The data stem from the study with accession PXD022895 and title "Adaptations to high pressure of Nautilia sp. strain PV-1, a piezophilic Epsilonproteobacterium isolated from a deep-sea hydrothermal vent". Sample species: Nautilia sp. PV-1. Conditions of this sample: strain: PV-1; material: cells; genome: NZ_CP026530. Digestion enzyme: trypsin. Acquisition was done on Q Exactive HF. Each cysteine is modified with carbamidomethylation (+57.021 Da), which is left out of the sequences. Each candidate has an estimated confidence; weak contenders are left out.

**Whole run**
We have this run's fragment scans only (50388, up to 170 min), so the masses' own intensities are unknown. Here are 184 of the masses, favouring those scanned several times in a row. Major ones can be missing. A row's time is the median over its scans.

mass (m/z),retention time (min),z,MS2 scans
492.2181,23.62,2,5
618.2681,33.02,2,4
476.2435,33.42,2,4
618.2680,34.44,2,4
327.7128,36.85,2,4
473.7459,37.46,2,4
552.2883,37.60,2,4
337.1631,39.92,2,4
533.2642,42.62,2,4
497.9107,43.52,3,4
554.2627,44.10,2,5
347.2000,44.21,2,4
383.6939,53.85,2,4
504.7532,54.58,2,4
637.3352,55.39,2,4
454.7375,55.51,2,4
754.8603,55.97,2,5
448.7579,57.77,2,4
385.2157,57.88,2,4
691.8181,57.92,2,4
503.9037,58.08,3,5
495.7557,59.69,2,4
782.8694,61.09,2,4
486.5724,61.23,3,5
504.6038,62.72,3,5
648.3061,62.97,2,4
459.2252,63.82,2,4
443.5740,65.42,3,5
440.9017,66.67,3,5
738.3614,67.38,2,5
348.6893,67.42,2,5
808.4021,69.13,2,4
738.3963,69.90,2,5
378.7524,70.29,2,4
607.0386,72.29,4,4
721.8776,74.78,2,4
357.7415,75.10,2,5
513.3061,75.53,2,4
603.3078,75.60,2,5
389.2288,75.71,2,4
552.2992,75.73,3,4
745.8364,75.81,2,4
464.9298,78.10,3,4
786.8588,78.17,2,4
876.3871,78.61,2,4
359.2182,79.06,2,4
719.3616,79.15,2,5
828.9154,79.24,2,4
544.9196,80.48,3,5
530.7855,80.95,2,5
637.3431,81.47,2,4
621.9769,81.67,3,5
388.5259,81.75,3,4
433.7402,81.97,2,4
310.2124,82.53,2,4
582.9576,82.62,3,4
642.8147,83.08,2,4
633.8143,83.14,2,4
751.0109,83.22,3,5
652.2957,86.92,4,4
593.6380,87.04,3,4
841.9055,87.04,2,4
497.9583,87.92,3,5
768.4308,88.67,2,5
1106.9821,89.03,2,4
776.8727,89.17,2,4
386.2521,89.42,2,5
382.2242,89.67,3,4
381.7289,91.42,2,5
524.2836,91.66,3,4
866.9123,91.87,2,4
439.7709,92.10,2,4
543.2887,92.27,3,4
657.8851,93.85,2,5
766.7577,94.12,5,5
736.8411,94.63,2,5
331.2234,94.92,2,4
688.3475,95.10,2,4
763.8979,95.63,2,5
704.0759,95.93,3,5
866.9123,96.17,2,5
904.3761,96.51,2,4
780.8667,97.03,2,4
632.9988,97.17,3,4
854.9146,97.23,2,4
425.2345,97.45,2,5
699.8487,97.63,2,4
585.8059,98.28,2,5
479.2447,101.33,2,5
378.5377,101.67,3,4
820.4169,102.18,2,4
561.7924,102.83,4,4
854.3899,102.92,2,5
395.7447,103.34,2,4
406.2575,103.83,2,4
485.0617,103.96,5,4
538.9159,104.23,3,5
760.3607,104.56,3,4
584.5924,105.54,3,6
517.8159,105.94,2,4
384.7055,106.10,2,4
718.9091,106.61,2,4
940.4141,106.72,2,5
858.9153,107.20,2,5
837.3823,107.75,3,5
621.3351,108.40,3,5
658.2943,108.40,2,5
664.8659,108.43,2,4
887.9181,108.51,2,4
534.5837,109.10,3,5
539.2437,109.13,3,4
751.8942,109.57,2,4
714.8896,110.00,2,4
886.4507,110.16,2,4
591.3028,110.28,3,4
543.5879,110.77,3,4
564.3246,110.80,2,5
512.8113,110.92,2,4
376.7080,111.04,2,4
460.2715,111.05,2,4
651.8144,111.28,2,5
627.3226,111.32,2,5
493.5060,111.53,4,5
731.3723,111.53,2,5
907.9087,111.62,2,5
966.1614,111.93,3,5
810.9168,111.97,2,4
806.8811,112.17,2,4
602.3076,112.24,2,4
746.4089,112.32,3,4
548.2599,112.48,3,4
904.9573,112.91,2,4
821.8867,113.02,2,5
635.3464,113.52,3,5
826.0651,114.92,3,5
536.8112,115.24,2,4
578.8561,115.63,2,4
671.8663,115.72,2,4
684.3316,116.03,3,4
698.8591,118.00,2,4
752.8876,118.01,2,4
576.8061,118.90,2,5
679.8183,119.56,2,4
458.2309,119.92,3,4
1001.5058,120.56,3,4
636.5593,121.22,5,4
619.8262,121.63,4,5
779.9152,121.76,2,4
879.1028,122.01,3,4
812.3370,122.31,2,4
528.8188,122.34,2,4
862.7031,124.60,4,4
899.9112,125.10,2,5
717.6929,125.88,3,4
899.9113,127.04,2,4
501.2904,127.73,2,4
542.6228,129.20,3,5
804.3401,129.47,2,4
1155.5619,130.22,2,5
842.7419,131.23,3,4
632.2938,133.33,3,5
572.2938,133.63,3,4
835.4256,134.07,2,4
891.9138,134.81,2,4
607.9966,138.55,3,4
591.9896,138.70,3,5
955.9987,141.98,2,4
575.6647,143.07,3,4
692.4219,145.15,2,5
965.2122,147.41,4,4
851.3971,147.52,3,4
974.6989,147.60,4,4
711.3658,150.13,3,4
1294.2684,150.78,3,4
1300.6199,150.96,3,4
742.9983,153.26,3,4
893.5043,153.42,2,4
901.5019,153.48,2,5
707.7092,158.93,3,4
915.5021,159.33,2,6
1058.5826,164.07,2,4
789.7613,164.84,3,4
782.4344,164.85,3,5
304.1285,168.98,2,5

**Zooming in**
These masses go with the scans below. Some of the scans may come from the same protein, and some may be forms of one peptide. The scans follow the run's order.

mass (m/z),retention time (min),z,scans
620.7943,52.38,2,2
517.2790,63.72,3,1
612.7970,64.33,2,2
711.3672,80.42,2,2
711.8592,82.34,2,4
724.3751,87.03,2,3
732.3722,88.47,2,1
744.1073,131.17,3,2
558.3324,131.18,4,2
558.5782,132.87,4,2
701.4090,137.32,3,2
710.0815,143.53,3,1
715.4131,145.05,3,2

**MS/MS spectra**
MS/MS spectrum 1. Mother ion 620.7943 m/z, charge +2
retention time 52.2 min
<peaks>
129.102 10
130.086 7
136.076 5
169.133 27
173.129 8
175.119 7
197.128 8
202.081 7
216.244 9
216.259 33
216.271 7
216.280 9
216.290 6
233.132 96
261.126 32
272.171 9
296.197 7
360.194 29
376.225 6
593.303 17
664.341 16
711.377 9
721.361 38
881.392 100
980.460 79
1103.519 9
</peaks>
Proposed sequence: M(ox)IVCGASAYPR 0.99
What each peak is: y1 175.119, y2 272.171, y5 593.303, y6 664.341, y7 721.361, y8 881.392, y9 980.460, b2 261.126, b3 360.194, b2-CH4SO 197.128, b3-CH4SO 296.197, a2 233.132, immonium Y 136.076

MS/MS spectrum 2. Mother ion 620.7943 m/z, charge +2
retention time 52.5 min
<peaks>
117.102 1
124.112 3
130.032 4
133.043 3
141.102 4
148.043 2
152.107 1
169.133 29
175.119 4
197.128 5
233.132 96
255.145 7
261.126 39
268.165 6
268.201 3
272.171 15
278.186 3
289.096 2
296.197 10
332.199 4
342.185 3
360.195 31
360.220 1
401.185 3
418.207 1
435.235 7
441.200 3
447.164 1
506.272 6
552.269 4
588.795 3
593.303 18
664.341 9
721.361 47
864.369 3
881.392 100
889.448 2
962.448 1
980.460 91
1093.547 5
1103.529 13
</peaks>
Same precursor as scan 1 and at about the same time. Shared peaks include scan 1's b3, y1, y2, y5, y6, y7, y8 and y9.
Proposed sequence: M(ox)IVCGASAYPR 0.99
What each peak is: y1 175.119, y2 272.171, y3 435.235, y4 506.272, y5 593.303, y6 664.341, y7 721.361, y8 881.392, y8++ 441.200, y9 980.460, y10 1093.547, b2 261.126, b3 360.195, y2-NH3 255.145, y3-NH3 418.207, y8-NH3 864.369, y9-H2O 962.448, b2-CH4SO 197.128, b3-CH4SO 296.197, b3-H2O 342.185, a2 233.132, a3 332.199, prec-CH4SO++ 588.795, int. CGA 289.096, immonium C(cam) 133.043

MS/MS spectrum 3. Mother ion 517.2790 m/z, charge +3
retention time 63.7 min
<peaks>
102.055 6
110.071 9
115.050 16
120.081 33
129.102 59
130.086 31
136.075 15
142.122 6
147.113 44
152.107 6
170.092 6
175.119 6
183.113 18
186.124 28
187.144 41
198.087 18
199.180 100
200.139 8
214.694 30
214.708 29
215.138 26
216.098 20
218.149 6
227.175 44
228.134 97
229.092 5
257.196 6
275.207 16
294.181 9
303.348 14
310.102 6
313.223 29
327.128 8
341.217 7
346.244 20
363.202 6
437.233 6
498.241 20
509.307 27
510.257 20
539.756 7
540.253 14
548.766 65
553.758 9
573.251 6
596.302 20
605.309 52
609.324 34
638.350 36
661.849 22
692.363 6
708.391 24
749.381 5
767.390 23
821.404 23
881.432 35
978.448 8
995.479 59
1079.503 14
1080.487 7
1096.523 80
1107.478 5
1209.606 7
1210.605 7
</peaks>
Proposed sequence: GGLILTNNEEYAKK 0.99
What each peak is: y1 147.113, y2 275.207, y3 346.244, y4 509.307, y5 638.350, y6 767.390, y7 881.432, y8 995.479, y8++ 498.241, y9 1096.523, y9++ 548.766, y10 1209.606, y10++ 605.309, y11++ 661.849, b2 115.050, b3 228.134, b4 341.217, y1-H2O 129.102, y1-NH3 130.086, y2-H2O 257.196, y6-H2O 749.381, y8-NH3 978.448, y9-NH3 1079.503, y9-H2O++ 539.756, y9-NH3++ 540.253, y10-H2O++ 596.302, a3 200.139, a4 313.223, int. LT-CO 187.144, int. TN-H2O 198.087, int. LI-CO 199.180, int. LT 215.138, int. TN 216.098, int. LI 227.175, int. NN 229.092, int. YAK 363.202, immonium E 102.055, immonium Y 136.075, y10 13C 1210.605

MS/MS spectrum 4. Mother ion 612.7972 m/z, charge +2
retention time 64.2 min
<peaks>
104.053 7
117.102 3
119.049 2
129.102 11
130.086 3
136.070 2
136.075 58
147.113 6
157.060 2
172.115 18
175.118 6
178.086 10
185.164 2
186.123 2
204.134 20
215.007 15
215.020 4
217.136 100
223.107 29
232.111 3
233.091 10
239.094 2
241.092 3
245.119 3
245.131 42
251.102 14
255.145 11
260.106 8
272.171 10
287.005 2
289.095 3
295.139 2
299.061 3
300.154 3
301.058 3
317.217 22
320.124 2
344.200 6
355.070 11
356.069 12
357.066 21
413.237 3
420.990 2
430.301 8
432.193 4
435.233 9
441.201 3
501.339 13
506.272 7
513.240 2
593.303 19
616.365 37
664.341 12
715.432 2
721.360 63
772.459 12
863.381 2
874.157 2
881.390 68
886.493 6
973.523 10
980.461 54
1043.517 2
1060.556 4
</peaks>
Relative to scan 1, the neutral mass is about 15.99 Da lighter. Recurring here: scan 1's y1, y2, y5, y6, y7, y8 and y9. Moved by the same mass: that scan's b2 to 245.131, b3 to 344.200.
Proposed sequence: MIVCGASAYPR 0.99
What each peak is: y1 175.118, y2 272.171, y3 435.233, y4 506.272, y5 593.303, y6 664.341, y7 721.360, y8 881.390, y8++ 441.201, y9 980.461, b2 245.131, b3 344.200, y2-NH3 255.145, y8-H2O 863.381, y8-H2O++ 432.193, a2 217.136, int. VC-CO 232.111, int. VC 260.106, int. CGA 289.095, immonium M 104.053, immonium Y 136.075

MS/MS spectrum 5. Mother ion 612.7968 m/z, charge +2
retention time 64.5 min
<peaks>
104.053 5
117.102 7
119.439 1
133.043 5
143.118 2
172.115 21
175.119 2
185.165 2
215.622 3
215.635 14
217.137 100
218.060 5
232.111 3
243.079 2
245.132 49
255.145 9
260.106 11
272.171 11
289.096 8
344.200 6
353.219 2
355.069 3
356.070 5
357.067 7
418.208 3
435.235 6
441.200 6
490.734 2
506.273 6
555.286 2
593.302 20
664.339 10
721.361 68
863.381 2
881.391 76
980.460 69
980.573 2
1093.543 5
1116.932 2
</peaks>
The same precursor as scan 4 and at about the same time. The peaks in common include that scan's y3, y4, y5, y6, y7, y8, y8++ and y9.
Proposed sequence: MIVCGASAYPR 0.99
What each peak is: y1 175.119, y2 272.171, y3 435.235, y4 506.273, y5 593.302, y6 664.339, y7 721.361, y8 881.391, y8++ 441.200, y9 980.460, y9++ 490.734, y10 1093.543, b2 245.132, b3 344.200, y2-NH3 255.145, y3-NH3 418.208, y8-H2O 863.381, a2 217.137, int. CG 218.060, int. VC-CO 232.111, int. VC 260.106, int. CGA 289.096, immonium M 104.053, immonium C(cam) 133.043

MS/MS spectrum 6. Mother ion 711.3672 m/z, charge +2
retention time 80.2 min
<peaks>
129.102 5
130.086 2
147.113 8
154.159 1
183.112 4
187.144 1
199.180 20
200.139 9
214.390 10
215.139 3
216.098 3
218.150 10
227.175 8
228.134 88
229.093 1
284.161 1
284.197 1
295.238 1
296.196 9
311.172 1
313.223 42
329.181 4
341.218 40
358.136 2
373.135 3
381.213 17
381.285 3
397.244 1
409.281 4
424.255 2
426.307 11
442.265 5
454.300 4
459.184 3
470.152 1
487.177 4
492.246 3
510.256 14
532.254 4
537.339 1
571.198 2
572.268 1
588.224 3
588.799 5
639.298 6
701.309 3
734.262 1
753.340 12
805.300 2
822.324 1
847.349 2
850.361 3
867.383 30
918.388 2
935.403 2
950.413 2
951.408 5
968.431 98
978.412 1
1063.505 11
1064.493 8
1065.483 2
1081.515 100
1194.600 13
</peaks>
Compared with scan 3, this peptide measures about 128.10 Da lighter. The peaks in common include that scan's b3, b4 and y1. Shifted by that mass: scan 3's y3 to 218.150 (y2 here), y4 to 381.213 (y3 here), y5 to 510.256 (y4 here), y6 to 639.298 (y5 here), y7 to 753.340 (y6 here).
Proposed sequence: GGLILTNNEEYAK 0.99
What each peak is: y1 147.113, y2 218.150, y3 381.213, y4 510.256, y5 639.298, y6 753.340, y7 867.383, y8 968.431, y9 1081.515, y10 1194.600, b3 228.134, b4 341.218, b5 454.300, y1-H2O 129.102, y1-NH3 130.086, y4-H2O 492.246, y7-NH3 850.361, y8-H2O 950.413, y8-NH3 951.408, y9-H2O 1063.505, y9-NH3 1064.493, y9-H2O++ 532.254, y10-H2O++ 588.799, b6-H2O 537.339, a3 200.139, a4 313.223, a5 426.307, int. LT-CO 187.144, int. LI-CO 199.180, int. LT 215.139, int. TN 216.098, int. LI 227.175, int. NN 229.093, int. GLI 284.197, int. LTN-H2O 311.172, int. LTN 329.181, int. NNE 358.136, int. NEE 373.135, int. ILTN 442.265, int. TNNE 459.184, int. NNEE 487.177

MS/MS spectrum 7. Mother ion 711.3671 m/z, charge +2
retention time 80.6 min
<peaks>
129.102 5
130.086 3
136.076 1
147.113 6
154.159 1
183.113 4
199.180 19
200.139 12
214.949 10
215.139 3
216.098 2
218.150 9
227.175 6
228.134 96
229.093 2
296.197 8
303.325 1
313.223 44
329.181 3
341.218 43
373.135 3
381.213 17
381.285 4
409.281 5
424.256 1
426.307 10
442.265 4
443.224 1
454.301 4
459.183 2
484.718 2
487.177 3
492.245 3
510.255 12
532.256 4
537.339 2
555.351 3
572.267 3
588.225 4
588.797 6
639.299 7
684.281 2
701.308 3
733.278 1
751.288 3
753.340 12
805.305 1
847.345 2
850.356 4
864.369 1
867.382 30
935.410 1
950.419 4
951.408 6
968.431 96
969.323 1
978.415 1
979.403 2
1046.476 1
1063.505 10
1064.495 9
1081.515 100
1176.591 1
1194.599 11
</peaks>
Same precursor as scan 6 and at about the same time. Shared peaks include scan 6's y3, y4, y5, y6, y7, y8, y9 and y10.
Proposed sequence: GGLILTNNEEYAK 0.99
What each peak is: y1 147.113, y2 218.150, y3 381.213, y4 510.255, y5 639.299, y6 753.340, y7 867.382, y8 968.431, y8++ 484.718, y9 1081.515, y10 1194.599, b3 228.134, b4 341.218, b5 454.301, b6 555.351, y1-H2O 129.102, y1-NH3 130.086, y4-H2O 492.245, y7-NH3 850.356, y8-H2O 950.419, y8-NH3 951.408, y9-H2O 1063.505, y9-NH3 1064.495, y9-H2O++ 532.256, y10-H2O 1176.591, y10-H2O++ 588.797, b6-H2O 537.339, a3 200.139, a4 313.223, a5 426.307, int. LI-CO 199.180, int. LT 215.139, int. TN 216.098, int. LI 227.175, int. NN 229.093, int. LTN 329.181, int. NEE 373.135, int. ILTN 442.265, int. LTNN 443.224, int. TNNE 459.183, int. NNEE 487.177, immonium Y 136.076

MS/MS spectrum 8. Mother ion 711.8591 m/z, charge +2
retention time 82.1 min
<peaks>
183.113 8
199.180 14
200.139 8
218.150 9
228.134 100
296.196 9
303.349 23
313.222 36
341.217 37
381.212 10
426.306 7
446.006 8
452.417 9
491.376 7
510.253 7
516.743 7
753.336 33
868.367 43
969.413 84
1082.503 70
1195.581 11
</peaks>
Against scan 6, this peptide measures about 0.98 Da heavier. The peaks in common include that scan's b3, b4, y2, y3, y4 and y6. Moved by the same mass: scan 6's y7 to 868.367, y8 to 969.413, y9 to 1082.503, y10 to 1195.581.
Proposed sequence: GGLILTN(deam)NEEYAK 0.95
What each peak is: y2 218.150, y3 381.212, y4 510.253, y6 753.336, y7 868.367, y8 969.413, y9 1082.503, y10 1195.581, b3 228.134, b4 341.217, a3 200.139, a4 313.222

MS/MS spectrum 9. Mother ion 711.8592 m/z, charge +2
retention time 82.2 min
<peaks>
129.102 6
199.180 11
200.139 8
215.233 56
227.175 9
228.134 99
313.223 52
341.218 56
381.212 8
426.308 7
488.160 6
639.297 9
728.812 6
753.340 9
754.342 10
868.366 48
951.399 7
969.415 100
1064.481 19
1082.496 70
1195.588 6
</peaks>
Same precursor as scan 8 and at about the same time. Shared peaks include that scan's b3, b4, y3, y6, y7, y8, y9 and y10.
Proposed sequence: GGLILTN(deam)NEEYAK 0.85 / GGLILTNN(deam)EEYAK 0.10
Positional isomers that this scan does not fully resolve.
What each peak is under the best match: y3 381.212, y5 639.297, y6 753.340, y7 868.366, y8 969.415, y9 1082.496, y10 1195.588, b3 228.134, b4 341.218, y1-H2O 129.102, y8-H2O 951.399, y9-H2O 1064.481, a3 200.139, a4 313.223, int. LI-CO 199.180, int. LI 227.175, int. N(deam)NEE 488.160

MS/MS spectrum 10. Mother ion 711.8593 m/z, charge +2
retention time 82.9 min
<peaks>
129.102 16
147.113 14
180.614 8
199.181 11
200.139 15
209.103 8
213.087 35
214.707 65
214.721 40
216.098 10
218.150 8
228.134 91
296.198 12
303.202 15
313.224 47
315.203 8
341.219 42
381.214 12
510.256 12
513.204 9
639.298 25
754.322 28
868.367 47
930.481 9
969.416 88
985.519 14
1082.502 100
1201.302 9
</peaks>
Same precursor as scan 9. A modification may sit on another residue here, which would move the fragments between the two sites. Shared peaks include that scan's b3, b4, y3, y5, y7, y8 and y9.
Proposed sequence: GGLILTNN(deam)EEYAK 0.95
What each peak is: y1 147.113, y2 218.150, y3 381.214, y4 510.256, y5 639.298, y6 754.322, y7 868.367, y8 969.416, y9 1082.502, b3 228.134, b4 341.219, y1-H2O 129.102, a3 200.139, a4 313.224, int. TN 216.098

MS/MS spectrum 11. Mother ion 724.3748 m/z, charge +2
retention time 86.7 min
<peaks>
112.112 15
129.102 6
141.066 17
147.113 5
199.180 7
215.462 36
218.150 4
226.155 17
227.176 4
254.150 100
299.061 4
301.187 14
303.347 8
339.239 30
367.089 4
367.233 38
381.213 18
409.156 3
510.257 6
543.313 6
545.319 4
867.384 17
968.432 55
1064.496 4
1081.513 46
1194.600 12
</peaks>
Compared with scan 6, the neutral mass is about 26.02 Da heavier. Recurring here: scan 6's y1, y2, y3, y4, y7, y8, y9 and y10. Moved by the same mass: that scan's b3 to 254.150, b4 to 367.233.
Proposed sequence: (+26)-GGLILTNNEEYAK 0.85
What each peak is: y1 147.113, y2 218.150, y3 381.213, y4 510.257, y7 867.384, y8 968.432, y9 1081.513, y10 1194.600, b2 141.066, b3 254.150, b4 367.233, y1-H2O 129.102, y9-NH3 1064.496, a3 226.155, a4 339.239, int. LI-CO 199.180, int. LI 227.176

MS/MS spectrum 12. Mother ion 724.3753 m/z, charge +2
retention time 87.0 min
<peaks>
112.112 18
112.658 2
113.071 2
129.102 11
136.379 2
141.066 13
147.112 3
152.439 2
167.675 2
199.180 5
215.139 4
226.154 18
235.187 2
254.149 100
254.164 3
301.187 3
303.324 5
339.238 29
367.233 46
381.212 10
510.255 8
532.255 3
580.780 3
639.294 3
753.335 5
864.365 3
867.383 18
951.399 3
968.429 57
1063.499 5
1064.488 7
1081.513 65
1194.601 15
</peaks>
The same precursor as scan 11 and at about the same time. The peaks in common include that scan's b4, y1, y3, y4, y7, y8, y9 and y10.
Proposed sequence: (+26)-GGLILTNNEEYAK 0.85
What each peak is: y1 147.112, y3 381.212, y4 510.255, y5 639.294, y6 753.335, y7 867.383, y8 968.429, y9 1081.513, y10 1194.601, b2 141.066, b3 254.149, b4 367.233, y1-H2O 129.102, y8-NH3 951.399, y9-H2O 1063.499, y9-NH3 1064.488, y9-H2O++ 532.255, a2 113.071, a3 226.154, a4 339.238, int. LT 215.139

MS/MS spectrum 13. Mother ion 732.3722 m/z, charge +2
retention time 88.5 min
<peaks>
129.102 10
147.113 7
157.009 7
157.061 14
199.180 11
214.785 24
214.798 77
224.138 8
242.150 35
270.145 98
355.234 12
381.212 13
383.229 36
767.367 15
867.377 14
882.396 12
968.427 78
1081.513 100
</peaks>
Relative to scan 6, the neutral mass is about 42.01 Da heavier. Recurring here: that scan's y1, y3, y7, y8 and y9. Moved by the same mass: scan 6's b3 to 270.145, b4 to 383.229.
Proposed sequence: (ac)-GGLILTNNEEYAK 0.85
What each peak is: y1 147.113, y3 381.212, y7 867.377, y8 968.427, y9 1081.513, b2 157.061, b3 270.145, b4 383.229, y1-H2O 129.102, a3 242.150, a4 355.234

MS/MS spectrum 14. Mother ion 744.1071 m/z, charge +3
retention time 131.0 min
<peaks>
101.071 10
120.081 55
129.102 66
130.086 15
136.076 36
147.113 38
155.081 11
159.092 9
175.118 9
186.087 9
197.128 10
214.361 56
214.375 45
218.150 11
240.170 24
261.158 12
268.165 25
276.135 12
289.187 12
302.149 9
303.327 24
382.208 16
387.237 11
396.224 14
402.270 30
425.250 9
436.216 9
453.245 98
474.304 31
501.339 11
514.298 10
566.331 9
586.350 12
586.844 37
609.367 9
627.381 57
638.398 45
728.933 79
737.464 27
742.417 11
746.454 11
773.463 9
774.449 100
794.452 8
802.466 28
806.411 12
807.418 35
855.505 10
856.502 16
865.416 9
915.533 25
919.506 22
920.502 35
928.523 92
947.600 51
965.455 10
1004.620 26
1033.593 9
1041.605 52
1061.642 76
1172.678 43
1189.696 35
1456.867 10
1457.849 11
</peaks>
Proposed sequence: KINSAIFPGIQGGPLVHVIAAK 0.99
What each peak is: y1 147.113, y2 218.150, y3 289.187, y4 402.270, y5 501.339, y6 638.398, y7 737.464, y9 947.600, y9++ 474.304, y10 1004.620, y11 1061.642, y12 1189.696, y15 1456.867, y15++ 728.933, y16++ 802.466, b5 514.298, b6 627.381, b7 774.449, b9 928.523, b10 1041.605, y1-H2O 129.102, y1-NH3 130.086, y12-NH3 1172.678, y12-NH3++ 586.844, b4-H2O 425.250, b6-H2O 609.367, b21-H2O++ 1033.593, a7 746.454, int. PG 155.081, int. QG 186.087, int. IF 261.158, int. PGI 268.165, int. FPG 302.149, int. PGIQ 396.224, int. PGIQG 453.245, immonium Q 101.071, immonium F 120.081

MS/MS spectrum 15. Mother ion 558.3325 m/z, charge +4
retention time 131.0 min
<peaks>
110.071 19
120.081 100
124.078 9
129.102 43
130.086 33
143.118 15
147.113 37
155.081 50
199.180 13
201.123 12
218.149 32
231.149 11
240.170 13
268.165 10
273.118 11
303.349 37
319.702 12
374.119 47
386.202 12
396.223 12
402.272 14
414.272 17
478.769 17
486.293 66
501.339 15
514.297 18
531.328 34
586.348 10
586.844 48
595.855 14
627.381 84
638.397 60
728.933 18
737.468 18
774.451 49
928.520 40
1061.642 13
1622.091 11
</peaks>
Same neutral mass as scan 14, at another charge and at about the same time. Shared peaks include that scan's y1, y2, y4, y5, y6, y7, y11 and y15++.
Proposed sequence: KINSAIFPGIQGGPLVHVIAAK 0.99
What each peak is: y1 147.113, y2 218.149, y4 402.272, y5 501.339, y6 638.397, y6++ 319.702, y7 737.468, y11 1061.642, y11++ 531.328, y15++ 728.933, y15+++ 486.293, b5 514.297, b6 627.381, b7 774.451, b9 928.520, y1-H2O 129.102, y1-NH3 130.086, y2-NH3 201.123, y12-NH3++ 586.844, int. PG 155.081, int. PGI 268.165, int. NSA 273.118, int. INSA 386.202, int. PGIQ 396.223, immonium H 110.071, immonium F 120.081

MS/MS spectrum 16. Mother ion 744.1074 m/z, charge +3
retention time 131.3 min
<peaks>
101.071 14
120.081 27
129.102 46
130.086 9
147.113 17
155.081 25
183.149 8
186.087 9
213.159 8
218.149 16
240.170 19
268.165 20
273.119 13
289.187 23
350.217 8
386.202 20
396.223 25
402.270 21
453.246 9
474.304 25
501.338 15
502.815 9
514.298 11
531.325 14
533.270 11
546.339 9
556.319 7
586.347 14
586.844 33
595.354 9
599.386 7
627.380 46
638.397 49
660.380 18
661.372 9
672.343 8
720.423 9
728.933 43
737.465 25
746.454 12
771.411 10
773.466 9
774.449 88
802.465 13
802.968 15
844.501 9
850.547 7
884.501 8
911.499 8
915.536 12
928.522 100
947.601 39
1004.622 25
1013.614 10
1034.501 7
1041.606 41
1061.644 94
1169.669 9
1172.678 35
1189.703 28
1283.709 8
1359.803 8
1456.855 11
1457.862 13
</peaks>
Same neutral mass as scan 15, in a different charge state and at about the same time. Recurring here: scan 15's y2, y4, y5, y6, y7, y11, y11++ and y15++.
Proposed sequence: KINSAIFPGIQGGPLVHVIAAK 0.99
What each peak is: y1 147.113, y2 218.149, y3 289.187, y4 402.270, y5 501.338, y6 638.397, y7 737.465, y8 850.547, y9 947.601, y9++ 474.304, y10 1004.622, y10++ 502.815, y11 1061.644, y11++ 531.325, y12 1189.703, y12++ 595.354, y14 1359.803, y15 1456.855, y15++ 728.933, y16++ 802.465, b5 514.298, b6 627.380, b7 774.449, b9 928.522, b10 1041.606, b11 1169.669, b13 1283.709, y1-H2O 129.102, y1-NH3 130.086, y12-NH3 1172.678, y12-NH3++ 586.844, y15-NH3++ 720.423, b9-NH3 911.499, a6 599.386, a7 746.454, a10 1013.614, int. PG 155.081, int. QG 186.087, int. LV 213.159, int. PGI 268.165, int. NSA 273.119, int. LVH 350.217, int. INSA 386.202, int. PGIQ 396.223, int. PGIQG 453.246, int. PLVHV 546.339, immonium Q 101.071, immonium F 120.081, y16++ 13C 802.968, y15 13C 1457.862

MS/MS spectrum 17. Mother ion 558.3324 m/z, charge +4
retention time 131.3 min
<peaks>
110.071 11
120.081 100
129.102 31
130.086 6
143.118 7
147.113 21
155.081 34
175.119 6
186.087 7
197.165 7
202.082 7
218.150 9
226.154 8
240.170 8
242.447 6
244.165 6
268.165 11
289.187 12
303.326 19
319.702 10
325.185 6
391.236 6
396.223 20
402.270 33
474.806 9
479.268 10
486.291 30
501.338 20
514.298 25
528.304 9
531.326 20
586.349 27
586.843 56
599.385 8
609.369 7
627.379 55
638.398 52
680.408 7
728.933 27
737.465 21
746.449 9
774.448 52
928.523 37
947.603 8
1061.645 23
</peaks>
Same neutral mass as scan 16, in a different charge state and at about the same time. The peaks in common include scan 16's y4, y5, y6, y7, y9, y11, y11++ and y15++.
Proposed sequence: KINSAIFPGIQGGPLVHVIAAK 0.99
What each peak is: y1 147.113, y2 218.150, y3 289.187, y4 402.270, y5 501.338, y6 638.398, y6++ 319.702, y7 737.465, y9 947.603, y11 1061.645, y11++ 531.326, y14++ 680.408, y15++ 728.933, y15+++ 486.291, b5 514.298, b6 627.379, b7 774.448, b9 928.523, y1-H2O 129.102, y1-NH3 130.086, y12-NH3++ 586.843, b6-H2O 609.369, a6 599.385, int. PG 155.081, int. QG 186.087, int. NS 202.082, int. PGI 268.165, int. GGPL 325.185, int. PGIQ 396.223, immonium H 110.071, immonium F 120.081

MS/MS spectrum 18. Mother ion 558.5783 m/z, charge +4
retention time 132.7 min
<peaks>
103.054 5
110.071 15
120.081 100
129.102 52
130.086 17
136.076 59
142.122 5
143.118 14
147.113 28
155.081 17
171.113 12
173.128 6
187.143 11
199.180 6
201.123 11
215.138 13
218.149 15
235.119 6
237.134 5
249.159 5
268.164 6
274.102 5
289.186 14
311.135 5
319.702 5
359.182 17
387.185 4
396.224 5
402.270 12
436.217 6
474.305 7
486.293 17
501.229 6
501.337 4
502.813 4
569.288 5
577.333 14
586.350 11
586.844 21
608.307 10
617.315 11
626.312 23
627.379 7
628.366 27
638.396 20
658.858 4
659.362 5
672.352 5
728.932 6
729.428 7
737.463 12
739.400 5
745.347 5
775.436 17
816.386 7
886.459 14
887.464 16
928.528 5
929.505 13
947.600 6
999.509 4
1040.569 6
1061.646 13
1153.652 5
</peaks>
Against scan 15, the neutral mass is about 0.98 Da heavier. Shared peaks include scan 15's y4, y5, y6, y6++, y7, y11, y15++ and y15+++. Shifted by that mass: scan 15's b6 to 628.366, b7 to 775.436, b9 to 929.505.
Proposed sequence: KIN(deam)SAIFPGIQGGPLVHVIAAK 0.90
What each peak is: y1 147.113, y2 218.149, y3 289.186, y4 402.270, y5 501.337, y6 638.396, y6++ 319.702, y7 737.463, y9 947.600, y9++ 474.305, y10++ 502.813, y11 1061.646, y15++ 728.932, y15+++ 486.293, b6 628.366, b7 775.436, b9 929.505, y1-H2O 129.102, y1-NH3 130.086, y2-NH3 201.123, y12-NH3++ 586.844, b15-NH3++ 739.400, int. GI-CO 143.118, int. PG 155.081, int. GI 171.113, int. VH 237.134, int. PGI 268.164, int. N(deam)SA 274.102, int. IN(deam)SA 387.185, int. PGIQ 396.224, immonium H 110.071, immonium F 120.081, y15++ 13C 729.428

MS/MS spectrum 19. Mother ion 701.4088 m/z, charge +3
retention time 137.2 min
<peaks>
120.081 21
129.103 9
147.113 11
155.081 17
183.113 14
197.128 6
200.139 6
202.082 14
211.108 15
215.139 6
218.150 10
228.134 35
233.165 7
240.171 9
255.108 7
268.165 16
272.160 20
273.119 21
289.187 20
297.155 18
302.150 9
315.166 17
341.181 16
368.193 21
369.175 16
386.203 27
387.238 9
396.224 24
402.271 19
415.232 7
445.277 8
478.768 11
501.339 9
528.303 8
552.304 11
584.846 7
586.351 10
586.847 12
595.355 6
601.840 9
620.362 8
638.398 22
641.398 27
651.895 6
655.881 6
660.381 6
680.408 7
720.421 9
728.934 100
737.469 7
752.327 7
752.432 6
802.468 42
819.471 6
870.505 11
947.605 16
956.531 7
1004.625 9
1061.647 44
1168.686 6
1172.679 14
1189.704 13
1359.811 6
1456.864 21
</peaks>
Against scan 14, the neutral mass is about 128.09 Da lighter. Recurring here: scan 14's y7, y9, y10, y11, y12, y15, y15++ and y16++. Moved by the same mass: scan 14's b5 to 386.203 (b4 here).
Proposed sequence: INSAIFPGIQGGPLVHVIAAK 0.99
What each peak is: y1 147.113, y2 218.150, y3 289.187, y4 402.271, y5 501.339, y6 638.398, y7 737.469, y9 947.605, y10 1004.625, y11 1061.647, y12 1189.704, y12++ 595.355, y13++ 651.895, y14 1359.811, y14++ 680.408, y15 1456.864, y15++ 728.934, y16++ 802.468, b2 228.134, b3 315.166, b4 386.203, y1-H2O 129.103, y3-NH3 272.160, y12-NH3 1172.679, y12-NH3++ 586.847, y15-NH3++ 720.421, b2-NH3 211.108, b3-H2O 297.155, b4-H2O 368.193, b4-NH3 369.175, a2 200.139, int. PG 155.081, int. NS 202.082, int. NSA-H2O 255.108, int. PGI 268.165, int. NSA 273.119, int. FPG 302.150, int. PGIQ 396.224, int. IFPG 415.232, immonium F 120.081

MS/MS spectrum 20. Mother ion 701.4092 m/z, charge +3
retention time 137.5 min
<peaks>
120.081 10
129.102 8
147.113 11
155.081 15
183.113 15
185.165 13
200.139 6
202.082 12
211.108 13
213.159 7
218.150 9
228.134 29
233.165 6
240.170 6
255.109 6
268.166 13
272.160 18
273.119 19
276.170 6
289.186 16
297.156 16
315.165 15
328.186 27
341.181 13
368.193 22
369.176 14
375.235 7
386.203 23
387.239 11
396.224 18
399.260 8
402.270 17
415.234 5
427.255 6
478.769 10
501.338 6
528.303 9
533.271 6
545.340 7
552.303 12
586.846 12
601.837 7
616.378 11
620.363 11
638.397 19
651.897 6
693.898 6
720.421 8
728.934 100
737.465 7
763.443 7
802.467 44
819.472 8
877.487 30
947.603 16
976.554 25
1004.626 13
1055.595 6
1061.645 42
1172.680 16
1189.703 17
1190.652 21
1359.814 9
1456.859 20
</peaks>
The same precursor as scan 19 and at about the same time. Recurring here: that scan's y10, y11, y12, y13++, y14, y15, y15++ and y16++.
Proposed sequence: INSAIFPGIQGGPLVHVIAAK 0.99
What each peak is: y1 147.113, y2 218.150, y3 289.186, y4 402.270, y5 501.338, y6 638.397, y7 737.465, y9 947.603, y10 1004.626, y11 1061.645, y12 1189.703, y13++ 651.897, y14 1359.814, y15 1456.859, y15++ 728.934, y16++ 802.467, b2 228.134, b3 315.165, b4 386.203, y1-H2O 129.102, y3-NH3 272.160, y12-NH3 1172.680, y12-NH3++ 586.846, y15-NH3++ 720.421, b2-NH3 211.108, b3-H2O 297.156, b4-H2O 368.193, b4-NH3 369.176, a2 200.139, int. PG 155.081, int. LV-CO 185.165, int. NS 202.082, int. LV 213.159, int. NSA-H2O 255.109, int. PGI 268.166, int. NSA 273.119, int. PGIQ 396.224, int. IFPG 415.234, immonium F 120.081

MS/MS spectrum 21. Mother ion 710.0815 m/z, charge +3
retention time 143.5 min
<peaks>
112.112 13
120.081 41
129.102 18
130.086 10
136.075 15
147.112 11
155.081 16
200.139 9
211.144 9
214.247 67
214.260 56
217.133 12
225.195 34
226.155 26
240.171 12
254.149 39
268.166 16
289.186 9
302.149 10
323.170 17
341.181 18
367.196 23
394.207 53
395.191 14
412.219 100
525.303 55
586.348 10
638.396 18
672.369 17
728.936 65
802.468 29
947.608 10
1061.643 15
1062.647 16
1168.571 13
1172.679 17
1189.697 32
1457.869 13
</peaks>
Compared with scan 20, the neutral mass is about 26.02 Da heavier. Shared peaks include that scan's y1, y3, y6, y9, y11, y12, y15++ and y16++. Moved by the same mass: scan 20's b2 to 254.149, b3 to 341.181, b4 to 412.219.
Proposed sequence: (+26)-INSAIFPGIQGGPLVHVIAAK 0.90
What each peak is: y1 147.112, y3 289.186, y6 638.396, y9 947.608, y11 1061.643, y12 1189.697, y15++ 728.936, y16++ 802.468, b2 254.149, b3 341.181, b4 412.219, b5 525.303, b6 672.369, y1-H2O 129.102, y1-NH3 130.086, y2-H2O 200.139, y12-NH3 1172.679, b3-H2O 323.170, b4-H2O 394.207, b4-NH3 395.191, a1 112.112, a2 226.155, int. PG 155.081, int. PL 211.144, int. PGI 268.166, int. FPG 302.149, immonium F 120.081, y11 13C 1062.647

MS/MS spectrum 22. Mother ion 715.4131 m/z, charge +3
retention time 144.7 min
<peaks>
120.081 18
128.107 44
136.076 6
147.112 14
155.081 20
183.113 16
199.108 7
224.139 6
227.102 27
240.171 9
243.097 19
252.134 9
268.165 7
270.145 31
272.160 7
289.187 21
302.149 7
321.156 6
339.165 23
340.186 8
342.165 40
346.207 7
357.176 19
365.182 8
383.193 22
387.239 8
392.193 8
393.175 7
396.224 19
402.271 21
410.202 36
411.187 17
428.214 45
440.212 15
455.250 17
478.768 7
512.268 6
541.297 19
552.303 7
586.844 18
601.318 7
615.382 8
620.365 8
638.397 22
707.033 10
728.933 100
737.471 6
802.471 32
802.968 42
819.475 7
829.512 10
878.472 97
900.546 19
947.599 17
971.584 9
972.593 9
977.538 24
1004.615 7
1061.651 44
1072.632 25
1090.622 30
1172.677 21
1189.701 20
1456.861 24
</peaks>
Relative to scan 20, this peptide measures about 42.01 Da heavier. Shared peaks include scan 20's y7, y9, y10, y11, y12, y15, y15++ and y16++. Shifted by that mass: scan 20's b2 to 270.145, b3 to 357.176, b4 to 428.214.
Proposed sequence: (ac)-INSAIFPGIQGGPLVHVIAAK 0.90
What each peak is: y1 147.112, y3 289.187, y4 402.271, y6 638.397, y7 737.471, y9 947.599, y10 1004.615, y11 1061.651, y12 1189.701, y15 1456.861, y15++ 728.933, y16++ 802.471, b2 270.145, b3 357.176, b4 428.214, b5 541.297, y3-NH3 272.160, y12-NH3 1172.677, y12-NH3++ 586.844, b2-H2O 252.134, b3-H2O 339.165, b4-H2O 410.202, b4-NH3 411.187, a1 128.107, int. PG 155.081, int. PGI 268.165, int. FPG 302.149, int. PGIQ 396.224, immonium F 120.081, y16++ 13C 802.968

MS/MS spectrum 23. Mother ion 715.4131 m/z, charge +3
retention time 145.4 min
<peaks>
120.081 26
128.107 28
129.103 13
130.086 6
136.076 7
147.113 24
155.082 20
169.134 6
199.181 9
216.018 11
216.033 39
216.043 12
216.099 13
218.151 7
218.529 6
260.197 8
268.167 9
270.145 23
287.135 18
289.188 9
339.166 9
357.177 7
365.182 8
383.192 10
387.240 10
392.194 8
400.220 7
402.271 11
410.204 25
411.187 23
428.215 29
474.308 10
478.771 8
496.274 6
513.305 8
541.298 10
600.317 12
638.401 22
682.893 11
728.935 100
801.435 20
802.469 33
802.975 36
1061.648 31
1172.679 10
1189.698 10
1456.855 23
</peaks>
The same precursor as scan 22. The peaks in common include scan 22's y3, y4, y6, y11, y12, y15, y15++ and y16++.
Proposed sequence: (ac)-INSAIFPGIQGGPLVHVIAAK 0.85
What each peak is: y1 147.113, y2 218.151, y3 289.188, y4 402.271, y6 638.401, y9++ 474.308, y11 1061.648, y12 1189.698, y15 1456.855, y15++ 728.935, y16++ 802.469, b2 270.145, b3 357.177, b4 428.215, b5 541.298, y1-H2O 129.103, y1-NH3 130.086, y12-NH3 1172.679, b3-H2O 339.166, b4-H2O 410.204, b4-NH3 411.187, a1 128.107, a4 400.220, a5 513.305, int. PG 155.082, int. PGI 268.167, immonium F 120.081, y16++ 13C 802.975

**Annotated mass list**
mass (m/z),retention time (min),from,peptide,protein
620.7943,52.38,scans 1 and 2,M(ox)IVCGASAYPR,glyA
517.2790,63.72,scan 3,GGLILTNNEEYAKK,glyA
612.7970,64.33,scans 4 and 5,MIVCGASAYPR,glyA
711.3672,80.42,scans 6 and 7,GGLILTNNEEYAK,glyA
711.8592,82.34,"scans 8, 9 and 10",GGLILTNN(deam)EEYAK,glyA
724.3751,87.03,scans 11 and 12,(+26)-GGLILTNNEEYAK,glyA
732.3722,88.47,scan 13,(ac)-GGLILTNNEEYAK,glyA
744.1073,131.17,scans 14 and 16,KINSAIFPGIQGGPLVHVIAAK,glyA
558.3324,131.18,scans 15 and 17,KINSAIFPGIQGGPLVHVIAAK,glyA
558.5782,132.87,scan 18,KIN(deam)SAIFPGIQGGPLVHVIAAK,glyA
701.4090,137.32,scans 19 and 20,INSAIFPGIQGGPLVHVIAAK,glyA
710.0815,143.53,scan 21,(+26)-INSAIFPGIQGGPLVHVIAAK,glyA
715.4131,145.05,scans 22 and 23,(ac)-INSAIFPGIQGGPLVHVIAAK,glyA

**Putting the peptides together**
- Scans 1, 2, 3, 4, 5, 6, 7, 8, 9, 10, 11, 12, 13, 14, 15, 16, 17, 18, 19, 20, 21, 22 and 23: 5 peptides of Serine hydroxymethyltransferase (glyA, B9L9J3, Nautilia profundicola). These scans cover residues 165-175 and 232-266 of its 415 residues.